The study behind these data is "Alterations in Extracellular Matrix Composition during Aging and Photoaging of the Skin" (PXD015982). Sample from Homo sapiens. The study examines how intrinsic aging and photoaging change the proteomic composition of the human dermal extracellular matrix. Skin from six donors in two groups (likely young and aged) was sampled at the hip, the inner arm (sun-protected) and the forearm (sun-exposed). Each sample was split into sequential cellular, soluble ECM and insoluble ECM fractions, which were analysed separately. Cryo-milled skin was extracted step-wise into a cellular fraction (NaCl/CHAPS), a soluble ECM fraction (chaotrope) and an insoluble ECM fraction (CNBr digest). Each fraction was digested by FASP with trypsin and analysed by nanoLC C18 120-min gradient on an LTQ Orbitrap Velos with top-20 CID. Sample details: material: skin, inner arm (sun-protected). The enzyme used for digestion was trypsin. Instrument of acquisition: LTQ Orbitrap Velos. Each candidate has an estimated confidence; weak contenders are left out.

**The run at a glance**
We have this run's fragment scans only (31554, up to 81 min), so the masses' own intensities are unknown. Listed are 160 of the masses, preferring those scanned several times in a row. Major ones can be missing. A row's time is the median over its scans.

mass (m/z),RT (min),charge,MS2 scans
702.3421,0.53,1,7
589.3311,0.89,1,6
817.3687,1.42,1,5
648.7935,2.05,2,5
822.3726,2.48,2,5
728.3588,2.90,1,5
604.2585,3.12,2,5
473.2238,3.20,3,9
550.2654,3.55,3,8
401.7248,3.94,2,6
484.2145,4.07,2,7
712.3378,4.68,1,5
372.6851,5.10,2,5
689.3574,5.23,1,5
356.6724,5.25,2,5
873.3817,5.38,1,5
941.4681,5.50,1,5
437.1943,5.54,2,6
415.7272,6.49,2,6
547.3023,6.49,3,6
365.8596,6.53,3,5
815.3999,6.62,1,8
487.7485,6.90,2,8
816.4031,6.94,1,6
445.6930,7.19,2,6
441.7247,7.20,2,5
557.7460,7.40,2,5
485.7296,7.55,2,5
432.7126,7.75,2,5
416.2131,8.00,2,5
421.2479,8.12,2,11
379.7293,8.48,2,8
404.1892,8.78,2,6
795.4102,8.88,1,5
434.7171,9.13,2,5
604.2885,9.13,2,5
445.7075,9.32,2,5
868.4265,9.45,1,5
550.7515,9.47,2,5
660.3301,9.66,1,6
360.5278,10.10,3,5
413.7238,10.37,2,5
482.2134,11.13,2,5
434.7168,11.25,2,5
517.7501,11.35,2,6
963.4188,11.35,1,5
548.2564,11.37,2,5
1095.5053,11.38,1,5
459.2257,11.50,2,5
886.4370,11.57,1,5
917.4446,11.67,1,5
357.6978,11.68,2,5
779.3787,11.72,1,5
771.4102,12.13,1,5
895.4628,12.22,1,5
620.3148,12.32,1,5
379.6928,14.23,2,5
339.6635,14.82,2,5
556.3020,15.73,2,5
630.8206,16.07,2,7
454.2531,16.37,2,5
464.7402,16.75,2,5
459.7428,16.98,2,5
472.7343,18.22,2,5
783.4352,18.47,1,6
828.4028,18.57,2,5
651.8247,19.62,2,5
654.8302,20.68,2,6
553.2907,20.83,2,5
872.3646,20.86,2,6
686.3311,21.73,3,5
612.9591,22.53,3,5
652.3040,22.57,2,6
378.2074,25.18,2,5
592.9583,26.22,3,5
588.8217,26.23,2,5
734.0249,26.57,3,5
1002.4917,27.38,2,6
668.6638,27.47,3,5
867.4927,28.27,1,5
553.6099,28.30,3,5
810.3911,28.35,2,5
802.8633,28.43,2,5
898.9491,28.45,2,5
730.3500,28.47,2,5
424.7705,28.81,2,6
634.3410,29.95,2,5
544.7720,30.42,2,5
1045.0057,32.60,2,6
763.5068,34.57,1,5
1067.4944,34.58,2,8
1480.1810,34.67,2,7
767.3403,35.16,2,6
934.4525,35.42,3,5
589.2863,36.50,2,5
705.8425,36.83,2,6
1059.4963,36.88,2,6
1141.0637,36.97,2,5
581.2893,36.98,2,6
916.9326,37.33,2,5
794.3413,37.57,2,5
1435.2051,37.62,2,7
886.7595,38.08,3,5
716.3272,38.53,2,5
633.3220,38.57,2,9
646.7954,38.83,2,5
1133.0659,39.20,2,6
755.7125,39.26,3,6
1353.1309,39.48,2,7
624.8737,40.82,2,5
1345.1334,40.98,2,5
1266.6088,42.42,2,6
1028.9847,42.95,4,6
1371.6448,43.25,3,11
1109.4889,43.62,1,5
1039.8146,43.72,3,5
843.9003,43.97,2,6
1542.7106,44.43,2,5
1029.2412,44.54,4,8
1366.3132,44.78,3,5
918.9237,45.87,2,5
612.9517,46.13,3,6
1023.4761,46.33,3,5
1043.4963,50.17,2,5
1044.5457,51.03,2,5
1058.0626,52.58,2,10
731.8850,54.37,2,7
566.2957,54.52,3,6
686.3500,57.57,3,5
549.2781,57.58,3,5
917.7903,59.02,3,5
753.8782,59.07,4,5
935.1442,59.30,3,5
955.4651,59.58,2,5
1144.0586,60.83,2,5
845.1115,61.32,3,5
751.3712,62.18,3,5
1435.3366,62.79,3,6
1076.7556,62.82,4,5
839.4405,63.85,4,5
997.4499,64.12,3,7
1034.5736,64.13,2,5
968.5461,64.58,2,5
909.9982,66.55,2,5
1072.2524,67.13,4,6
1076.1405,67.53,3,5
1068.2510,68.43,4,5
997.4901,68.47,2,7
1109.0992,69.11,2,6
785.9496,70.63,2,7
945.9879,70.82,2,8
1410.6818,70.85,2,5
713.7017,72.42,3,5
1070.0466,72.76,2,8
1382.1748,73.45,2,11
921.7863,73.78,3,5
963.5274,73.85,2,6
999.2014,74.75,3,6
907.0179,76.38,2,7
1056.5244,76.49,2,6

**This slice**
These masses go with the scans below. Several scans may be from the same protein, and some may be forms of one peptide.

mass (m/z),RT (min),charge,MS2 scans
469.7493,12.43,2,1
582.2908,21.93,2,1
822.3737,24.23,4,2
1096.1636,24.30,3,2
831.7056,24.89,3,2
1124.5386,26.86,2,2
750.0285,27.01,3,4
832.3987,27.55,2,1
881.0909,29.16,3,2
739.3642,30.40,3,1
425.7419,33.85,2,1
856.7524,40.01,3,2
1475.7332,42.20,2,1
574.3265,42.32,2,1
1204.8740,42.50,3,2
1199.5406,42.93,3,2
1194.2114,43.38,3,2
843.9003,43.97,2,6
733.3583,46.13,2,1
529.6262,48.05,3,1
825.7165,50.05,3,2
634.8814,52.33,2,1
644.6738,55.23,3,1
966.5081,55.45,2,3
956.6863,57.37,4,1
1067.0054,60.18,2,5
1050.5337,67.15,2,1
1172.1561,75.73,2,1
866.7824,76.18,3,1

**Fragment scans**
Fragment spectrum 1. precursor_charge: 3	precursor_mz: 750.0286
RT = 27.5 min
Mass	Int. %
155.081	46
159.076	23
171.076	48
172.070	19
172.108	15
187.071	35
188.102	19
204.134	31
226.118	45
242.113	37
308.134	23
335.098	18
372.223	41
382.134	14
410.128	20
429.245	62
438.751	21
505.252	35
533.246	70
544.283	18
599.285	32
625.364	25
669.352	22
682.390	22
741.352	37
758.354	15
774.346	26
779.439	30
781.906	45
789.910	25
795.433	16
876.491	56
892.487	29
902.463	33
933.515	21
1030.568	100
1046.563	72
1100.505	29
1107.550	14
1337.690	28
Leading candidate: unidentified

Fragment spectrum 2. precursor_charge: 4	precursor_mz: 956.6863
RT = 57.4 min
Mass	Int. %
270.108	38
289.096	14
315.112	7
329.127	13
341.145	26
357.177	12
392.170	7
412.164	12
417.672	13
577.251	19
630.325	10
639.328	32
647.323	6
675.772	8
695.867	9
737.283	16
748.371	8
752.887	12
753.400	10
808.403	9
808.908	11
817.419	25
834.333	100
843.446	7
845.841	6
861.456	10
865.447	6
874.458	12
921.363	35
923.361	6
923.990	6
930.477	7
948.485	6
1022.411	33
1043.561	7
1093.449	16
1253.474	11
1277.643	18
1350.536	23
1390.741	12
Leading candidate: LSAHTHTLSLTDINELVC(cam)GAPGDAPC(cam)ATSPC(cam)GGAGC(cam)R (confidence 0.99)
Protein: Laminin subunit beta-2 (LAMB2, P55268)
Fragment ions:
392.170 y3
577.251 y6
737.283 y7
834.333 y8
417.672 y8²⁺
921.363 y9
1022.411 y10
1093.449 y11
1253.474 y12
1350.536 y13
675.772 y13²⁺
845.841 y17²⁺
647.323 b6
748.371 b7
861.456 b8
948.485 b9
1277.643 b12
639.328 b12²⁺
1390.741 b13
695.867 b13²⁺
752.887 b14²⁺
817.419 b15²⁺
843.446 b8-H2O
930.477 b9-H2O
1043.561 b10-H2O
630.325 b12-H2O²⁺
808.403 b15-H2O²⁺
808.908 b15-NH3²⁺
865.447 b16-NH3²⁺
270.108 internal PGD
289.096 internal C(cam)GA
315.112 internal PC(cam)G
329.127 internal APC(cam)
341.145 internal APGD
357.177 internal INE

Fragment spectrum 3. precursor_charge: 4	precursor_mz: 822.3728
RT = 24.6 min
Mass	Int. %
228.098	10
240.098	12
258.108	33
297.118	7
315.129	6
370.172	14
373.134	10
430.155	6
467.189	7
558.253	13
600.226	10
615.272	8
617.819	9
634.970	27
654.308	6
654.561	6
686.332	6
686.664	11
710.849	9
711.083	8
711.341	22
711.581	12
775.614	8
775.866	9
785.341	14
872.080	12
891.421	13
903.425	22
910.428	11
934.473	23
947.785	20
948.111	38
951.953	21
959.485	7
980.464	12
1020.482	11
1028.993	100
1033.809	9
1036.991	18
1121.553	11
Leading candidate: GMP(ox)GSP(ox)GGP(ox)GSDGKPGPP(ox)GSQGESGRPGPP(ox)GPSGPR (confidence 0.25) / none of these (confidence 0.75)
Protein: Collagen alpha-1(III) chain (COL3A1, P02461), if the peptide is right
Fragment ions:
934.473 y10
617.819 y13²⁺
710.849 y15²⁺
903.425 y19²⁺
951.953 y20²⁺
634.970 y20³⁺
980.464 y21²⁺
1028.993 y22²⁺
686.332 y22³⁺
1121.553 y24²⁺
872.080 y28³⁺
947.785 y31³⁺
1020.482 y22-NH3²⁺
228.098 internal P(ox)GG
240.098 internal P(ox)GS-H2O
258.108 internal P(ox)GS
297.118 internal QGE-H2O
315.129 internal QGE
373.134 internal P(ox)GSD
430.155 internal P(ox)GSDG
558.253 internal P(ox)GSDGK
686.664 y22³⁺ isotope

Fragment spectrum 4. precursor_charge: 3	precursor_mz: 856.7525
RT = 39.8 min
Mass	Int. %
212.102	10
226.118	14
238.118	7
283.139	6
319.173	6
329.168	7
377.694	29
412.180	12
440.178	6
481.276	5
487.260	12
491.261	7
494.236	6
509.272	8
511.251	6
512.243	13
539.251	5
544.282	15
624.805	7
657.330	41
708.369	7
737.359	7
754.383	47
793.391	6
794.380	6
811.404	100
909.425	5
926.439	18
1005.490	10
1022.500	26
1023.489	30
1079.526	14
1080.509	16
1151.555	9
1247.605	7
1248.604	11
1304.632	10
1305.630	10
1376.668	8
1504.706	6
Leading candidate: (carb)-PKGGC(cam)PKAPQQEELPLSSDMVEK (confidence 0.35) / none of these (confidence 0.65)
Protein: Ankyrin repeat domain-containing protein 11 (ANKRD11, Q6UB99), if the peptide is right
Fragment ions:
1005.490 y9
1247.605 y11
1376.668 y12
1504.706 y13
494.236 y9-H2O²⁺
1023.489 b19-NH3²⁺

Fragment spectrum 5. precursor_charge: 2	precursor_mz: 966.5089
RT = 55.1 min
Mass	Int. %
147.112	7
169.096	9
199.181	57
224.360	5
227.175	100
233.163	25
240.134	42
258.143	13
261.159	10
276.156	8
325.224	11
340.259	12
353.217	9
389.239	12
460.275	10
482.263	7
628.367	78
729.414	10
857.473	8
Leading candidate: LLLFSDGNSQGATPAAIEK (confidence 0.99)
Protein: Collagen alpha-1(VI) chain (COL6A1, P12109)
Fragment ions:
147.112 y1
276.156 y2
389.239 y3
460.275 y4
628.367 y6
729.414 y7
857.473 y9
227.175 b2
340.259 b3
258.143 y2-H2O
199.181 a2
169.096 internal PA
233.163 internal LF-CO
240.134 internal PAA
261.159 internal LF
353.217 internal PAAI
482.263 internal PAAIE

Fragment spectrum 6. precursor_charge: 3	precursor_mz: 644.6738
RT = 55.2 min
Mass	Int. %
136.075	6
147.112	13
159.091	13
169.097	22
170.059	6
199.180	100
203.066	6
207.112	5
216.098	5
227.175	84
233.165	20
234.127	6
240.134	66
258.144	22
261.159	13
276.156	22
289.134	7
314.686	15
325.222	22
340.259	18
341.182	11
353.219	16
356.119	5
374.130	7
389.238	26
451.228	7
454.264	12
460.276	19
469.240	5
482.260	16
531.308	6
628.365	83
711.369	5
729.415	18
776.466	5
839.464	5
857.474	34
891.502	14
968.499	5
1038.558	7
The same neutral mass as scan 5, in a different charge state and at about the same time. Shared peaks include that scan's b3, y1, y2, y3, y4, y6, y7 and y9.
Leading candidate: LLLFSDGNSQGATPAAIEK (confidence 0.99)
Protein: Collagen alpha-1(VI) chain (COL6A1, P12109)
Fragment ions:
147.112 y1
276.156 y2
389.238 y3
460.276 y4
531.308 y5
628.365 y6
314.686 y6²⁺
729.415 y7
857.474 y9
227.175 b2
340.259 b3
258.144 y2-H2O
839.464 y9-H2O
968.499 y10-NH3
199.180 a2
169.097 internal PA
203.066 internal SD
216.098 internal SQ
233.165 internal LF-CO
240.134 internal PAA
261.159 internal LF
341.182 internal ATPA
353.219 internal PAAI
374.130 internal SDGN
482.260 internal PAAIE

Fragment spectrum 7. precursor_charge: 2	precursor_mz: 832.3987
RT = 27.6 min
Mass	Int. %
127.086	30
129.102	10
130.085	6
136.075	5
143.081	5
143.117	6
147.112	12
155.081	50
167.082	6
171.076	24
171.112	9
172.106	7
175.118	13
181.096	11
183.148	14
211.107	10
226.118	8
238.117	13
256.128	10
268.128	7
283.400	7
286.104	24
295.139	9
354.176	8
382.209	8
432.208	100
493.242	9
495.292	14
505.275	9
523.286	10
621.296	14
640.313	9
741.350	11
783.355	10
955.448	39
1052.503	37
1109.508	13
Leading candidate: not identified

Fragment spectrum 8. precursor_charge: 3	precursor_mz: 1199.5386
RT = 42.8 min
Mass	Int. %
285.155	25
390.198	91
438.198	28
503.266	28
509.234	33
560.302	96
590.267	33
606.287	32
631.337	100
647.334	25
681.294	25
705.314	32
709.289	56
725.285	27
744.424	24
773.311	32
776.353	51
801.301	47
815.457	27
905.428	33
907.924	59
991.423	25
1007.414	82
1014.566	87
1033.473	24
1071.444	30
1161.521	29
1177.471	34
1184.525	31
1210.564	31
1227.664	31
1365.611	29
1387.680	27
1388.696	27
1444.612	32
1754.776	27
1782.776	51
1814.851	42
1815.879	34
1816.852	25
Leading candidate: GSEGSPGHP(ox)GQP(ox)GPP(ox)GPP(ox)GAP(ox)GPC(cam)C(cam)GGVGAAAIAGIGGEK (confidence 0.35) / none of these (confidence 0.65)
Protein: Collagen alpha-1(III) chain (COL3A1, P02461), if the peptide is right
Fragment ions:
390.198 y4
560.302 y6
631.337 y7
744.424 y8
815.457 y9
1014.566 y12
1227.664 y15
1387.680 y16
1814.851 y20
907.924 y20²⁺
1210.564 y27²⁺
709.289 b8
1007.414 b11
1177.471 b13
1444.612 b16
1782.776 b20
681.294 a8
1754.776 a20
285.155 internal GVGA
438.198 internal P(ox)GPP(ox)G
509.234 internal P(ox)GPP(ox)GA
590.267 internal PGHP(ox)GQ

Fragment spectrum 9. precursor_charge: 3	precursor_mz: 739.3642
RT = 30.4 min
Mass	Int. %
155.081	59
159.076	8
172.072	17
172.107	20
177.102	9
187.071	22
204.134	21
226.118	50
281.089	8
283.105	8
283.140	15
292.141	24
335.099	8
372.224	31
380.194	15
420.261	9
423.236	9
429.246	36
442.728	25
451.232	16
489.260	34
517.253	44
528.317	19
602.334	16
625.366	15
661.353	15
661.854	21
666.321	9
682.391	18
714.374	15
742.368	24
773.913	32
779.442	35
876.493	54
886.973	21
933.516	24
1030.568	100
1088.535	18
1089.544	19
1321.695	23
Leading candidate: GENGSPGAPGAPGHPGPPGPVGPAGK (confidence 0.99)
Protein: Collagen alpha-1(III) chain (COL3A1, P02461)
Fragment ions:
204.134 y2
372.224 y4
429.246 y5
528.317 y6
625.366 y7
682.391 y8
779.442 y9
876.493 y10
933.516 y11
1030.568 y12
1321.695 y15
661.353 y15²⁺
773.913 y18²⁺
187.071 b2
283.105 b3-H2O
159.076 a2
155.081 internal PG
172.072 internal NG
226.118 internal PGA
283.140 internal GAPG
292.141 internal PGH
380.194 internal PGAPG
451.232 internal PGAPGA
517.253 internal PGAPGH
661.854 y15²⁺ isotope

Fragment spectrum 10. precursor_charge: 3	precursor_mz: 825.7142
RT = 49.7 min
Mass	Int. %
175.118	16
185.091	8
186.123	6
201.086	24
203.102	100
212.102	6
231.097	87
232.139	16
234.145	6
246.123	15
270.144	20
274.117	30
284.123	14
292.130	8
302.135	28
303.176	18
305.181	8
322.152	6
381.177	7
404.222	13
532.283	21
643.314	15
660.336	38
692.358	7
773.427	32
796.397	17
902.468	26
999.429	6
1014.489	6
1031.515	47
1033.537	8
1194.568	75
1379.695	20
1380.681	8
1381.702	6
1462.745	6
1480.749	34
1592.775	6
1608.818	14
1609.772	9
Leading candidate: TEAESWYQTK(cam)YEELQQTAGR (confidence 0.90)
Protein: Keratin, type II cytoskeletal 5 (KRT5, P13647) (or a close relative)
Fragment ions:
175.118 y1
232.139 y2
303.176 y3
404.222 y4
532.283 y5
660.336 y6
773.427 y7
902.468 y8
1031.515 y9
1194.568 y10
1379.695 y11
1480.749 y12
1608.818 y13
231.097 b2
302.135 b3
643.314 y6-NH3
1014.489 y9-NH3
1462.745 y12-H2O
796.397 y13-NH3²⁺
284.123 b3-H2O
203.102 a2
201.086 internal EA
246.123 internal SW-CO
274.117 internal SW
292.130 internal YQ

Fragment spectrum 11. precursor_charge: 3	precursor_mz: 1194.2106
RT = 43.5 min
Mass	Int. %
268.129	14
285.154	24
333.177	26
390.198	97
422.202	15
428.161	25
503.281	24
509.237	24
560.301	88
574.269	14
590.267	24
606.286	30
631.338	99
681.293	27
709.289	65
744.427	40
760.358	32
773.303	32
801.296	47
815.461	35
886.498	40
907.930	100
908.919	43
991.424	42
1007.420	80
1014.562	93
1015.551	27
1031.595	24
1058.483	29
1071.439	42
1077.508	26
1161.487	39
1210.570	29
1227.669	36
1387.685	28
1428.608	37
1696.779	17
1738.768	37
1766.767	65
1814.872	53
Leading candidate: GSEGSPGHP(ox)GQPGPP(ox)GP(ox)PGAP(ox)GPC(cam)C(cam)GGVGAAAIAGIGGEK (confidence 0.15) / GSEGSPGHP(ox)GQPGP(ox)PGPP(ox)GAP(ox)GPC(cam)C(cam)GGVGAAAIAGIGGEK (confidence 0.15) / none of these (confidence 0.70)
These differ only in where the modification sits.
Protein: Collagen alpha-1(III) chain (COL3A1, P02461), if the peptide is right
Fragment ions for the leading candidate:
333.177 y3
390.198 y4
503.281 y5
560.301 y6
631.338 y7
744.427 y8
815.461 y9
886.498 y10
1014.562 y12
1227.669 y15
1387.685 y16
1814.872 y20
907.930 y20²⁺
1210.570 y27²⁺
709.289 b8
1007.420 b11
1161.487 b13
1428.608 b16
1766.767 b20
681.293 a8
1738.768 a20
268.129 internal GPP(ox)
285.154 internal GVGA
422.202 internal PGPP(ox)G
428.161 internal P(ox)GPC(cam)
509.237 internal P(ox)GP(ox)PGA
590.267 internal PGHP(ox)GQ

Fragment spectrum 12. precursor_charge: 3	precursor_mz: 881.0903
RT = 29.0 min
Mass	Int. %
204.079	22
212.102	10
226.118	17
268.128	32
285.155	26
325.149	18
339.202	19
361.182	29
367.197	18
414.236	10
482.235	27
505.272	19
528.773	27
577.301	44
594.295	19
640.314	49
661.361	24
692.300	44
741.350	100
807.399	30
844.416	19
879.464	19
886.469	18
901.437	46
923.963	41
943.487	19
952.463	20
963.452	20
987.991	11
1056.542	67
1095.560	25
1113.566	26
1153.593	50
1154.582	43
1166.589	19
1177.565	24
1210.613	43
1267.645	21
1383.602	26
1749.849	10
Leading candidate: no peptide assigned

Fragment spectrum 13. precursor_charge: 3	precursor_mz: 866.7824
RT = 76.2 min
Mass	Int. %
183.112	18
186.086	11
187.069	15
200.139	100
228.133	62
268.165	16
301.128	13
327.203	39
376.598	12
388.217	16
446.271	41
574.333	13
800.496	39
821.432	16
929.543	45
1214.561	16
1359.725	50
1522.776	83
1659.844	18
Leading candidate: NLVWNAGALHYSDEVEIIQGLTR (confidence 0.90)
Protein: Collagen alpha-1(VI) chain (COL6A1, P12109)
Fragment ions:
446.271 y4
574.333 y5
800.496 y7
929.543 y8
1359.725 y12
1522.776 y13
1659.844 y14
228.133 b2
327.203 b3
200.139 a2
186.086 internal NA
301.128 internal WN

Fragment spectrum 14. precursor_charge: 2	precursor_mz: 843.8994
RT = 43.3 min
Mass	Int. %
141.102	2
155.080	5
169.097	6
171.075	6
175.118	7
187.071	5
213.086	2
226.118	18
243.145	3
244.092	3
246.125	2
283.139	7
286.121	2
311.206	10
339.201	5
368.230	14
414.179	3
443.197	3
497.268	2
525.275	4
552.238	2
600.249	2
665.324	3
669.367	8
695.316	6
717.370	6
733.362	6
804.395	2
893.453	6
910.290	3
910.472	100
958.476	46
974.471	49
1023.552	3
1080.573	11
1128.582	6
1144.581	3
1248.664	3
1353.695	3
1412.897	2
Leading candidate: GEMGPAGIP(ox)GAP(ox)GLM(ox)GAR (confidence 0.40) / none of these (confidence 0.60)
Protein: Collagen alpha-1(III) chain (COL3A1, P02461), if the peptide is right
Fragment ions:
175.118 y1
733.362 y7
804.395 y8
974.471 y10
1144.581 y12
187.071 b2
600.249 b7
669.367 y7-CH4SO
910.472 y10-CH4SO
1023.552 y11-CH4SO
1080.573 y12-CH4SO
1248.664 y14-CH4SO
695.316 b8-H2O
226.118 internal GPA
283.139 internal GPAG
286.121 internal MGP
339.201 internal PAGI

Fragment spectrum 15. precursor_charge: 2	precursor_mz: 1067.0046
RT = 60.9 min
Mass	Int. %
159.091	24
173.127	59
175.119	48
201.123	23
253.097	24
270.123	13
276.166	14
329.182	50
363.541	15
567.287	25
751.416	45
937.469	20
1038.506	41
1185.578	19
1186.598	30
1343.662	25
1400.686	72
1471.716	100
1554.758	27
Leading candidate: SLQWM(ox)AGGTFTGEALQYTR (confidence 0.99)
Protein: Collagen alpha-1(VI) chain (COL6A1, P12109)
Fragment ions:
175.119 y1
276.166 y2
567.287 y4
751.416 y6
937.469 y8
1038.506 y9
1185.578 y10
1343.662 y12
1400.686 y13
1471.716 y14
201.123 b2
329.182 b3
1554.758 y15-CH4SO
173.127 a2
159.091 imm W

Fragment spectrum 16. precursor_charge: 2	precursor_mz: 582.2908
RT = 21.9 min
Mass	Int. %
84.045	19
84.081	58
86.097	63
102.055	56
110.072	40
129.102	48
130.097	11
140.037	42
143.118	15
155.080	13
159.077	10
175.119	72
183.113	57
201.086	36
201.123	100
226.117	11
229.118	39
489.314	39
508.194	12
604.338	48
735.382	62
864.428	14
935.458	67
Leading candidate: EVAEMDSVKR (confidence 0.99)
Protein: Epiplakin (EPPK1, P58107)
Fragment ions:
175.119 y1
489.314 y4
604.338 y5
735.382 y6
864.428 y7
935.458 y8
229.118 b2
102.055 a1
201.123 a2
201.086 internal AE
84.045 imm E-H2O
84.081 imm K-NH3

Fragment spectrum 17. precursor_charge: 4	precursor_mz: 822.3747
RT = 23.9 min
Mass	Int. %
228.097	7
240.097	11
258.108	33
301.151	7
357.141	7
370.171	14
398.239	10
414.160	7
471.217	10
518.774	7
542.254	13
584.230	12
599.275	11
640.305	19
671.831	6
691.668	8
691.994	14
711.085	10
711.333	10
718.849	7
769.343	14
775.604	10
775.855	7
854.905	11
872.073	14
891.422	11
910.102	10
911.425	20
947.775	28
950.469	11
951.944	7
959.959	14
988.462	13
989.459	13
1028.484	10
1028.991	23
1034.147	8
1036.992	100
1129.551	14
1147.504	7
Leading candidate: GM(ox)P(ox)GSPGGPGSDGKPGPP(ox)GSQGESGRP(ox)GPP(ox)GPSGPR (confidence 0.15) / GMP(ox)GSP(ox)GGPGSDGKPGPP(ox)GSQGESGRP(ox)GP(ox)PGPSGPR (confidence 0.10) / GMP(ox)GSPGGP(ox)GSDGKPGPP(ox)GSQGESGRP(ox)GP(ox)PGPSGPR (confidence 0.10) / none of these (confidence 0.65)
These differ only in where the modification sits.
Protein: Collagen alpha-1(III) chain (COL3A1, P02461), if the peptide is right
Fragment ions for the leading candidate:
950.469 y10
718.849 y15²⁺
854.905 y18²⁺
911.425 y19²⁺
959.959 y20²⁺
640.305 y20³⁺
988.462 y21²⁺
1036.992 y22²⁺
691.668 y22³⁺
1129.551 y24²⁺
872.073 y28³⁺
910.102 y30³⁺
1028.484 y22-NH3²⁺
240.097 internal P(ox)GS-H2O
258.108 internal P(ox)GS
301.151 internal DGK
357.141 internal PGSD
414.160 internal PGSDG
542.254 internal PGSDGK
1028.991 y22-NH3²⁺ isotope

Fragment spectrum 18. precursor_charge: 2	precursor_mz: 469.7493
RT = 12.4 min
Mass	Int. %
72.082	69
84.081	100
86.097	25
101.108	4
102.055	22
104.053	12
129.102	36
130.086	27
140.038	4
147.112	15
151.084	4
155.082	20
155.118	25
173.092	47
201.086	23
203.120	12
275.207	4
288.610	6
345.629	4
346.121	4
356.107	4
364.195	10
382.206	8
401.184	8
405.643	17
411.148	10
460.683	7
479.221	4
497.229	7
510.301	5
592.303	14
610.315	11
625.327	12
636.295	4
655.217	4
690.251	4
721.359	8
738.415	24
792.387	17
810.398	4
Leading candidate: AEIDNVKK plus a sodium ion in place of a proton (+21.982 Da), site not determined (confidence 0.90)
Protein: Keratin, type II cytoskeletal 5 (KRT5, P13647) (or a close relative)
Fragment ions:
147.112 y1
275.207 y2
625.327 y5
738.415 y6
201.086 b2
792.387 b7
129.102 y1-H2O
130.086 y1-NH3
173.092 a2
479.221 internal D(na)NVK
72.082 imm V
84.081 imm K-NH3
86.097 imm L/I
101.108 imm K
102.055 imm E

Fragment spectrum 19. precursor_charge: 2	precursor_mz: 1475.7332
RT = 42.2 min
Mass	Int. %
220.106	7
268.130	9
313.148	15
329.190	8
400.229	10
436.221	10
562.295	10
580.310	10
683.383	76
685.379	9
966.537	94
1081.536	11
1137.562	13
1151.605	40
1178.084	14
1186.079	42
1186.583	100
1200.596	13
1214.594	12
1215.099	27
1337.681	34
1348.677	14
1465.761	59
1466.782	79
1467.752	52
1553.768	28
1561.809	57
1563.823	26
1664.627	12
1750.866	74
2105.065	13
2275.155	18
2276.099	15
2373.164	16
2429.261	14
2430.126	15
Leading candidate: GPTGPIGPP(ox)GPAGQP(ox)GDKGEGGAP(ox)GLP(ox)GIAGPR (confidence 0.35) / none of these (confidence 0.65)
Protein: Collagen alpha-1(III) chain (COL3A1, P02461), if the peptide is right
Fragment ions:
329.190 y3
400.229 y4
683.383 y7
966.537 y10
1151.605 y13
1337.681 y15
1465.761 y16
1750.866 y19
1137.562 y25²⁺
1186.079 y26²⁺
1214.594 y27²⁺
313.148 b4
580.310 b7
1200.596 b14
562.295 b7-H2O
268.130 internal GPP(ox)
436.221 internal PP(ox)GPA
1186.583 y26²⁺ isotope
1215.099 y27²⁺ isotope

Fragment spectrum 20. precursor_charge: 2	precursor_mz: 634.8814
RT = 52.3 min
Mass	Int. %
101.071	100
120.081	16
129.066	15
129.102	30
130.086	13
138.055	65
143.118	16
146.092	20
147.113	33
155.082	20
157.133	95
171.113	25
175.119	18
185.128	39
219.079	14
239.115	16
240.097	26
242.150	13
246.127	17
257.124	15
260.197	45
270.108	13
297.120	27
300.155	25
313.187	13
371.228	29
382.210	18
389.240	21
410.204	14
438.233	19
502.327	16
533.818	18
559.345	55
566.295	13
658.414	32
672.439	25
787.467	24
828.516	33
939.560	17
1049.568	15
Leading candidate: ALQQGLVGLELK (confidence 0.99)
Protein: Epiplakin (EPPK1, P58107)
Fragment ions:
147.113 y1
260.197 y2
389.240 y3
502.327 y4
559.345 y5
658.414 y6
828.516 y8
185.128 b2
313.187 b3
129.102 y1-H2O
130.086 y1-NH3
371.228 y3-H2O
533.818 y10-H2O²⁺
157.133 a2
143.118 internal GL-CO
171.113 internal GL
242.150 internal LQ
257.124 internal QQ
300.155 internal GLE
101.071 imm Q

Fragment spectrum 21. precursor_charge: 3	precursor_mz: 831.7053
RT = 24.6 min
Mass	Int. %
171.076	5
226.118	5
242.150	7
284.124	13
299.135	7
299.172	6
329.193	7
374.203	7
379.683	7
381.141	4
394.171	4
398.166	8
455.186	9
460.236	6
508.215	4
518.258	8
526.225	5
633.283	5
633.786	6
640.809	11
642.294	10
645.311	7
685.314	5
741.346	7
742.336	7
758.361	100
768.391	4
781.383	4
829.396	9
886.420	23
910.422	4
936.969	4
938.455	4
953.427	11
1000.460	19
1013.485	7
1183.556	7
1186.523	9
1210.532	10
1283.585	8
Leading candidate: not identified

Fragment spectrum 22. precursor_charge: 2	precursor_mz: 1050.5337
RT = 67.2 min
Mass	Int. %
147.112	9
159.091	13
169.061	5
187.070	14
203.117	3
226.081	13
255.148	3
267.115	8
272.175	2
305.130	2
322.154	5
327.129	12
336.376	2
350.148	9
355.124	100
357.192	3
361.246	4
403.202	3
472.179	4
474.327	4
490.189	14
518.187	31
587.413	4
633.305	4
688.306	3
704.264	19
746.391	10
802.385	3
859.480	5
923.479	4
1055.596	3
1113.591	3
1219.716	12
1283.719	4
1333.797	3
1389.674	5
Leading candidate: AD(-h2o)GEYWLGLQNM(ox)HLLTLK (confidence 0.75) / none of these (confidence 0.25)
Protein: Microfibril-associated glycoprotein 4 (MFAP4, P55083), if the peptide is right
Fragment ions:
147.112 y1
361.246 y3
474.327 y4
587.413 y5
1113.591 y9
1283.719 y11
169.061 b2
226.081 b3
355.124 b4
518.187 b5
704.264 b6
1219.716 y11-CH4SO
327.129 a4
490.189 a5
187.070 internal GE
322.154 internal YW-CO
350.148 internal YW
357.192 internal WLG
159.091 imm W

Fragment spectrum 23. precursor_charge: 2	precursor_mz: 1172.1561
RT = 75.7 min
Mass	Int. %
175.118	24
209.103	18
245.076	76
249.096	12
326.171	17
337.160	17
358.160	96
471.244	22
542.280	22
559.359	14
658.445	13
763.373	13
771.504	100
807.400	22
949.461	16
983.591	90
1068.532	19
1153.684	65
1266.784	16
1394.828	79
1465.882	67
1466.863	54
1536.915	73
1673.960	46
Leading candidate: DELLAQHAAGALGLPDLVAVLTR (confidence 0.99)
Protein: Epiplakin (EPPK1, P58107)
Fragment ions:
175.118 y1
559.359 y5
771.504 y7
983.591 y9
1153.684 y11
1266.784 y12
1394.828 y14
1465.882 y15
1536.915 y16
1673.960 y17
245.076 b2
358.160 b3
471.244 b4
542.280 b5
807.400 b7
949.461 b9
209.103 internal HA
326.171 internal LPD
337.160 internal AQH

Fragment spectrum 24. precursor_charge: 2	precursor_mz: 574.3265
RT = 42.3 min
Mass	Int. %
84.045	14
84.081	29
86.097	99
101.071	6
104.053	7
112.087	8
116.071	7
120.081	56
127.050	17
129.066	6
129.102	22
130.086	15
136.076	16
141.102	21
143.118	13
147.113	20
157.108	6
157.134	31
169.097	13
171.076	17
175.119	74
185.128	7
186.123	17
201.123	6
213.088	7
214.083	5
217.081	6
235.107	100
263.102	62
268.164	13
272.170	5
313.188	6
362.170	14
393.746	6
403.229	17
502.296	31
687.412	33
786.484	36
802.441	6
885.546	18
Leading candidate: DFVVK(cam)VIDR (confidence 0.90)
Protein: Collagen alpha-1(VI) chain (COL6A1, P12109)
Fragment ions:
175.119 y1
403.229 y3
502.296 y4
687.412 y5
786.484 y6
393.746 y6²⁺
885.546 y7
263.102 b2
362.170 b3
157.108 y1-H2O
235.107 a2
86.097 imm L/I
112.087 imm R-NH3
120.081 imm F

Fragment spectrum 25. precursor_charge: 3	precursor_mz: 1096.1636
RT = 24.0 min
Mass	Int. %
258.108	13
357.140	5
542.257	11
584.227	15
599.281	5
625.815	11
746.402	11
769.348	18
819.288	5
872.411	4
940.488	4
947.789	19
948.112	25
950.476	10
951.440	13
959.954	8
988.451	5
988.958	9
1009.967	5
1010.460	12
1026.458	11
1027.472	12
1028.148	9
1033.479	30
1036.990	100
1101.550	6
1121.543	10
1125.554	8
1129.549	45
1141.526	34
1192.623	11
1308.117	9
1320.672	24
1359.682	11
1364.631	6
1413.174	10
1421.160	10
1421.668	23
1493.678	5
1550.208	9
Leading candidate: GM(ox)PGSP(ox)GGPGSDGKPGPP(ox)GSQGESGRP(ox)GPP(ox)GPSGPR (confidence 0.20) / GMP(ox)GSP(ox)GGPGSDGKPGPP(ox)GSQGESGRP(ox)GP(ox)PGPSGPR (confidence 0.15) / none of these (confidence 0.65)
These differ only in where the modification sits.
Protein: Collagen alpha-1(III) chain (COL3A1, P02461), if the peptide is right
Fragment ions for the leading candidate:
950.476 y10
625.815 y13²⁺
959.954 y20²⁺
1036.990 y22²⁺
1129.549 y24²⁺
1364.631 y30²⁺
1421.160 y31²⁺
1028.148 y34³⁺
951.440 y20-NH3²⁺
258.108 internal GSP(ox)
357.140 internal PGSD
542.257 internal PGSDGK
1421.668 y31²⁺ isotope

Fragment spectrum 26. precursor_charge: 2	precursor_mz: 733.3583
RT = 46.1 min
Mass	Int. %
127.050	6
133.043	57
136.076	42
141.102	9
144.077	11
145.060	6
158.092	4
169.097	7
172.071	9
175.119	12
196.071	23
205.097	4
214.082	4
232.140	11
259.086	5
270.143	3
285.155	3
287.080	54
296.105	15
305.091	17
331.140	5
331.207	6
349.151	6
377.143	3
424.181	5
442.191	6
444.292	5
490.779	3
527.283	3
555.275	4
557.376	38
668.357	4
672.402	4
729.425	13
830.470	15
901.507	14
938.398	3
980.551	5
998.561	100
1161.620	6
Leading candidate: GSC(cam)YPATGDLLVGR (confidence 0.99)
Protein: Laminin subunit beta-2 (LAMB2, P55268)
Fragment ions:
175.119 y1
232.140 y2
331.207 y3
444.292 y4
557.376 y5
672.402 y6
729.425 y7
830.470 y8
901.507 y9
998.561 y10
1161.620 y11
145.060 b2
305.091 b3
158.092 y1-NH3
980.551 y10-H2O
490.779 y10-H2O²⁺
127.050 b2-H2O
287.080 b3-H2O
141.102 internal PA-CO
169.097 internal PA
270.143 internal PAT
442.191 internal PATGD
555.275 internal PATGDL
133.043 imm C(cam)
136.076 imm Y

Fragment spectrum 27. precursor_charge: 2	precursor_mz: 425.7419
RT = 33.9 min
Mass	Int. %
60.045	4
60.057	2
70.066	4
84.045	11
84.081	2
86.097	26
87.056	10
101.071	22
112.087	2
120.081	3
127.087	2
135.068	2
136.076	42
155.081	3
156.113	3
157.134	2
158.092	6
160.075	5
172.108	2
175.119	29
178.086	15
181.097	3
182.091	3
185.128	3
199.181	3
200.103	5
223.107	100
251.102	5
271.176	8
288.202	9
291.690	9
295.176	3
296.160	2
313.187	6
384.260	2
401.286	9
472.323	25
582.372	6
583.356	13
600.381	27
Leading candidate: SYGAALLR (confidence 0.99)
Protein: Armadillo repeat-containing protein 5 (ARMC5, Q96C12)
Fragment ions:
175.119 y1
288.202 y2
401.286 y3
472.323 y4
600.381 y6
251.102 b2
158.092 y1-NH3
271.176 y2-NH3
384.260 y3-NH3
583.356 y6-NH3
60.045 a1
223.107 a2
157.134 internal AL-CO
185.128 internal AL
200.103 internal GAA
313.187 internal GAAL
86.097 imm L/I
112.087 imm R-NH3
136.076 imm Y

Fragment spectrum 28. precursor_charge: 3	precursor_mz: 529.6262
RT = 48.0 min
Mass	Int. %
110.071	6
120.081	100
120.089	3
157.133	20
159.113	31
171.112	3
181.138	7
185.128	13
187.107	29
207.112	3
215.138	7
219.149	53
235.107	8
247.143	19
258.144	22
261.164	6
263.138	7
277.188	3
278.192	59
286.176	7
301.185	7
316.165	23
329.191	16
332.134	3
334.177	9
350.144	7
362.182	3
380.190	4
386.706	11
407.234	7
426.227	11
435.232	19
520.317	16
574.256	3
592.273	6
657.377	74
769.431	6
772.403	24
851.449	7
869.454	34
Leading candidate: VFSVAITPDHLEPR(+6) (confidence 0.99)
Protein: Collagen alpha-1(VI) chain (COL6A1, P12109)
Fragment ions:
181.138 y1
278.192 y2
407.234 y3
520.317 y4
657.377 y5
329.191 y5²⁺
772.403 y6
386.706 y6²⁺
869.454 y7
435.232 y7²⁺
247.143 b2
334.177 b3
261.164 y2-NH3
851.449 y7-H2O
426.227 y7-H2O²⁺
316.165 b3-H2O
219.149 a2
157.133 internal AI-CO
159.113 internal SV-CO
171.112 internal VA
185.128 internal AI
187.107 internal SV
207.112 internal FS-CO
215.138 internal IT
235.107 internal FS
258.144 internal SVA
286.176 internal AIT
350.144 internal PDH
362.182 internal HLE-H2O
380.190 internal HLE
592.273 internal PDHLE
110.071 imm H
120.081 imm F

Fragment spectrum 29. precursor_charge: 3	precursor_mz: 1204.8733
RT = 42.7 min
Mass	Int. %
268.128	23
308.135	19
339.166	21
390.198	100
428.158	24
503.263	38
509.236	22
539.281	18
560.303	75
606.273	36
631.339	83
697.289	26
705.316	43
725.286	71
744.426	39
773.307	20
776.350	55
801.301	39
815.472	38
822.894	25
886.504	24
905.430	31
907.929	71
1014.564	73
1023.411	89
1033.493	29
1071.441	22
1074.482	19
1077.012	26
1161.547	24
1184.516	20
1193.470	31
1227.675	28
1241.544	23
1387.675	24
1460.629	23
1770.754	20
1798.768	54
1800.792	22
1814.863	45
Leading candidate: GSEGSP(ox)GHP(ox)GQP(ox)GPP(ox)GPP(ox)GAP(ox)GPC(cam)C(cam)GGVGAAAIAGIGGEK (confidence 0.35) / none of these (confidence 0.65)
Protein: Collagen alpha-1(III) chain (COL3A1, P02461), if the peptide is right
Fragment ions:
390.198 y4
560.303 y6
631.339 y7
744.426 y8
815.472 y9
886.504 y10
1014.564 y12
1227.675 y15
1387.675 y16
822.894 y18²⁺
1814.863 y20
907.929 y20²⁺
1077.012 y24²⁺
725.286 b8
1023.411 b11
1193.470 b13
1460.629 b16
1798.768 b20
697.289 a8
268.128 internal P(ox)GP
308.135 internal P(ox)GH
339.166 internal PP(ox)GA
428.158 internal P(ox)GPC(cam)
509.236 internal P(ox)GPP(ox)GA

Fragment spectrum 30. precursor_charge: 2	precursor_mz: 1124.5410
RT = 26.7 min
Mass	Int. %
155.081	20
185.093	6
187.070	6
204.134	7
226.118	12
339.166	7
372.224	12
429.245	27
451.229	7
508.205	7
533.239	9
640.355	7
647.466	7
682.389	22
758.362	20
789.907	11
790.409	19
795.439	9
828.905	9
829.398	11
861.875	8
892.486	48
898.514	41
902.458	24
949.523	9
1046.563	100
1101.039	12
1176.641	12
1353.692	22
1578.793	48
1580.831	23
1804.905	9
Leading candidate: GENGSPGAPGAP(ox)GHPGPP(ox)GPVGPAGK (confidence 0.35) / none of these (confidence 0.65)
Protein: Collagen alpha-1(III) chain (COL3A1, P02461), if the peptide is right
Fragment ions:
204.134 y2
372.224 y4
429.245 y5
682.389 y8
795.439 y9
892.486 y10
1046.563 y12
1353.692 y15
1578.793 y18
789.907 y18²⁺
902.458 y21²⁺
187.070 b2
155.081 internal PG
185.093 internal SP
226.118 internal PGA
339.166 internal PGAP(ox)
451.229 internal PGAPGA
790.409 y18²⁺ isotope

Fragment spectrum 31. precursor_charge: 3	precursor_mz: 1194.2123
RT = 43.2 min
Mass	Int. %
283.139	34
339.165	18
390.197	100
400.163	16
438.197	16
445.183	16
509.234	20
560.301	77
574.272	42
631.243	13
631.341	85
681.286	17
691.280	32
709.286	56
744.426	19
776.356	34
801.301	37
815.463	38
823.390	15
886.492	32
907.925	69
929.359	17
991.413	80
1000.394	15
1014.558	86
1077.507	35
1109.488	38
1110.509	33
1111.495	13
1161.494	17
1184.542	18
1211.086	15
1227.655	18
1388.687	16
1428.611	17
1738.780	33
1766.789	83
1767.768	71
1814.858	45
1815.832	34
Leading candidate: GSEGSPGHPGQP(ox)GPP(ox)GP(ox)PGAP(ox)GPC(cam)C(cam)GGVGAAAIAGIGGEK (confidence 0.20) / GSEGSPGHPGQP(ox)GP(ox)PGPP(ox)GAP(ox)GPC(cam)C(cam)GGVGAAAIAGIGGEK (confidence 0.20) / none of these (confidence 0.60)
These differ only in where the modification sits.
Protein: Collagen alpha-1(III) chain (COL3A1, P02461), if the peptide is right
Fragment ions for the leading candidate:
390.197 y4
560.301 y6
631.341 y7
744.426 y8
815.463 y9
886.492 y10
1014.558 y12
1227.655 y15
1814.858 y20
907.925 y20²⁺
709.286 b8
991.413 b11
1161.494 b13
1428.611 b16
1766.789 b20
691.280 b8-H2O
1738.780 a20
283.139 internal PGQ
339.165 internal P(ox)PGA
438.197 internal P(ox)GPP(ox)G
509.234 internal P(ox)GP(ox)PGA
574.272 internal PGHPGQ

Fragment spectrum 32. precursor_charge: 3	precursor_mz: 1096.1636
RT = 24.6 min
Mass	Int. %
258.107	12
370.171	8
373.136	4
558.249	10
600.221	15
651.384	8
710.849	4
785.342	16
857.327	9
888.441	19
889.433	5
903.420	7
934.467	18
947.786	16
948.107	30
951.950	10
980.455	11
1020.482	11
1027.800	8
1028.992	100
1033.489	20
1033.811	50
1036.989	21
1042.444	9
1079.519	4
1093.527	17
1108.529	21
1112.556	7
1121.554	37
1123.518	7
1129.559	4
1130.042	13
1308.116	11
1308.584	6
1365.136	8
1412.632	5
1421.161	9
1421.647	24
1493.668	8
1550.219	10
Leading candidate: GM(ox)PGSP(ox)GGP(ox)GSDGKPGPP(ox)GSQGESGRP(ox)GPPGPSGPR (confidence 0.15) / GM(ox)PGSP(ox)GGP(ox)GSDGKPGPP(ox)GSQGESGRPGPP(ox)GPSGPR (confidence 0.15) / GMP(ox)GSP(ox)GGP(ox)GSDGKPGPP(ox)GSQGESGRPGP(ox)PGPSGPR (confidence 0.10) / none of these (confidence 0.60)
These differ only in where the modification sits.
Protein: Collagen alpha-1(III) chain (COL3A1, P02461), if the peptide is right
Fragment ions for the leading candidate:
934.467 y10
710.849 y15²⁺
903.420 y19²⁺
951.950 y20²⁺
980.455 y21²⁺
1028.992 y22²⁺
1121.554 y24²⁺
1421.161 y31²⁺
1020.482 y22-NH3²⁺
1112.556 y24-H2O²⁺
1412.632 y31-NH3²⁺
258.107 internal GSP(ox)
373.136 internal P(ox)GSD
558.249 internal P(ox)GSDGK

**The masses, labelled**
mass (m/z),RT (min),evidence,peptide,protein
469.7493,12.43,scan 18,"AEIDNVKK and a sodium ion in place of a proton (+21.982 Da), position not fixed by the fragments",KRT5 (or a close relative)
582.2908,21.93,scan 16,EVAEMDSVKR,EPPK1
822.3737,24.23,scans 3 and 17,GMP(ox)GSP(ox)GGP(ox)GSDGKPGPP(ox)GSQGESGRPGPP(ox)GPSGPR (only a guess),"COL3A1, if the peptide is right"
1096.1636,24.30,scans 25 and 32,GM(ox)PGSP(ox)GGPGSDGKPGPP(ox)GSQGESGRP(ox)GPP(ox)GPSGPR (only a guess),"COL3A1, if the peptide is right"
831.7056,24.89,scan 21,no label,-
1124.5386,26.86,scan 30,GENGSPGAPGAP(ox)GHPGPP(ox)GPVGPAGK (only a guess),"COL3A1, if the peptide is right"
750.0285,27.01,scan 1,no label,-
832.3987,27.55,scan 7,no label,-
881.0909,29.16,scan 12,no label,-
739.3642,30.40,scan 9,GENGSPGAPGAPGHPGPPGPVGPAGK,COL3A1
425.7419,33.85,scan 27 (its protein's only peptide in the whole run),SYGAALLR,ARMC5 (rests on one peptide)
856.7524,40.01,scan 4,(carb)-PKGGC(cam)PKAPQQEELPLSSDMVEK (only a guess),"ANKRD11, if the peptide is right"
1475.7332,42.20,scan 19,GPTGPIGPP(ox)GPAGQP(ox)GDKGEGGAP(ox)GLP(ox)GIAGPR (only a guess),"COL3A1, if the peptide is right"
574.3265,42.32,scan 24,DFVVK(cam)VIDR,COL6A1
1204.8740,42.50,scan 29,GSEGSP(ox)GHP(ox)GQP(ox)GPP(ox)GPP(ox)GAP(ox)GPC(cam)C(cam)GGVGAAAIAGIGGEK (only a guess),"COL3A1, if the peptide is right"
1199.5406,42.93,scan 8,GSEGSPGHP(ox)GQP(ox)GPP(ox)GPP(ox)GAP(ox)GPC(cam)C(cam)GGVGAAAIAGIGGEK (only a guess),"COL3A1, if the peptide is right"
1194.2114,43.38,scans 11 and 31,GSEGSPGHPGQP(ox)GPP(ox)GP(ox)PGAP(ox)GPC(cam)C(cam)GGVGAAAIAGIGGEK (only a guess),"COL3A1, if the peptide is right"
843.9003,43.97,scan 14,GEMGPAGIP(ox)GAP(ox)GLM(ox)GAR (only a guess),"COL3A1, if the peptide is right"
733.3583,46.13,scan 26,GSC(cam)YPATGDLLVGR,LAMB2
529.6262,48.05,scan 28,VFSVAITPDHLEPR(+6),COL6A1
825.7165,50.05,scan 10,TEAESWYQTK(cam)YEELQQTAGR,KRT5 (or a close relative)
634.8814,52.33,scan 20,ALQQGLVGLELK,EPPK1
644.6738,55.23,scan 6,LLLFSDGNSQGATPAAIEK,COL6A1
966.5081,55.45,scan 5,LLLFSDGNSQGATPAAIEK,COL6A1
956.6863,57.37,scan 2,LSAHTHTLSLTDINELVC(cam)GAPGDAPC(cam)ATSPC(cam)GGAGC(cam)R,LAMB2
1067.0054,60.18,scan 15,SLQWM(ox)AGGTFTGEALQYTR,COL6A1
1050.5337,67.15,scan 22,AD(-h2o)GEYWLGLQNM(ox)HLLTLK (uncertain),"MFAP4, if the peptide is right"
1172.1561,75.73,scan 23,DELLAQHAAGALGLPDLVAVLTR,EPPK1
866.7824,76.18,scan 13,NLVWNAGALHYSDEVEIIQGLTR,COL6A1

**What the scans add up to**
- Scans 2 and 26: 2 peptides of Laminin subunit beta-2 (LAMB2, P55268). These scans cover residues 45-58 and 1393-1429 of its 1798 residues.
- Scans 5, 6, 13, 15, 24 and 28: 5 peptides of Collagen alpha-1(VI) chain (COL6A1, P12109). These scans cover residues 83-105, 186-199, 636-644, 693-711 and 939-957 of its 1028 residues.
- Scans 10 and 18: 2 peptides of Keratin, type II cytoskeletal 5 (KRT5, P13647). These scans cover residues 355-374 and 398-405 of its 590 residues.
- Scans 16, 20 and 23: 3 peptides of Epiplakin (EPPK1, P58107). These scans cover residues 98-109, 1556-1565 and 2674-2696 of its 5088 residues.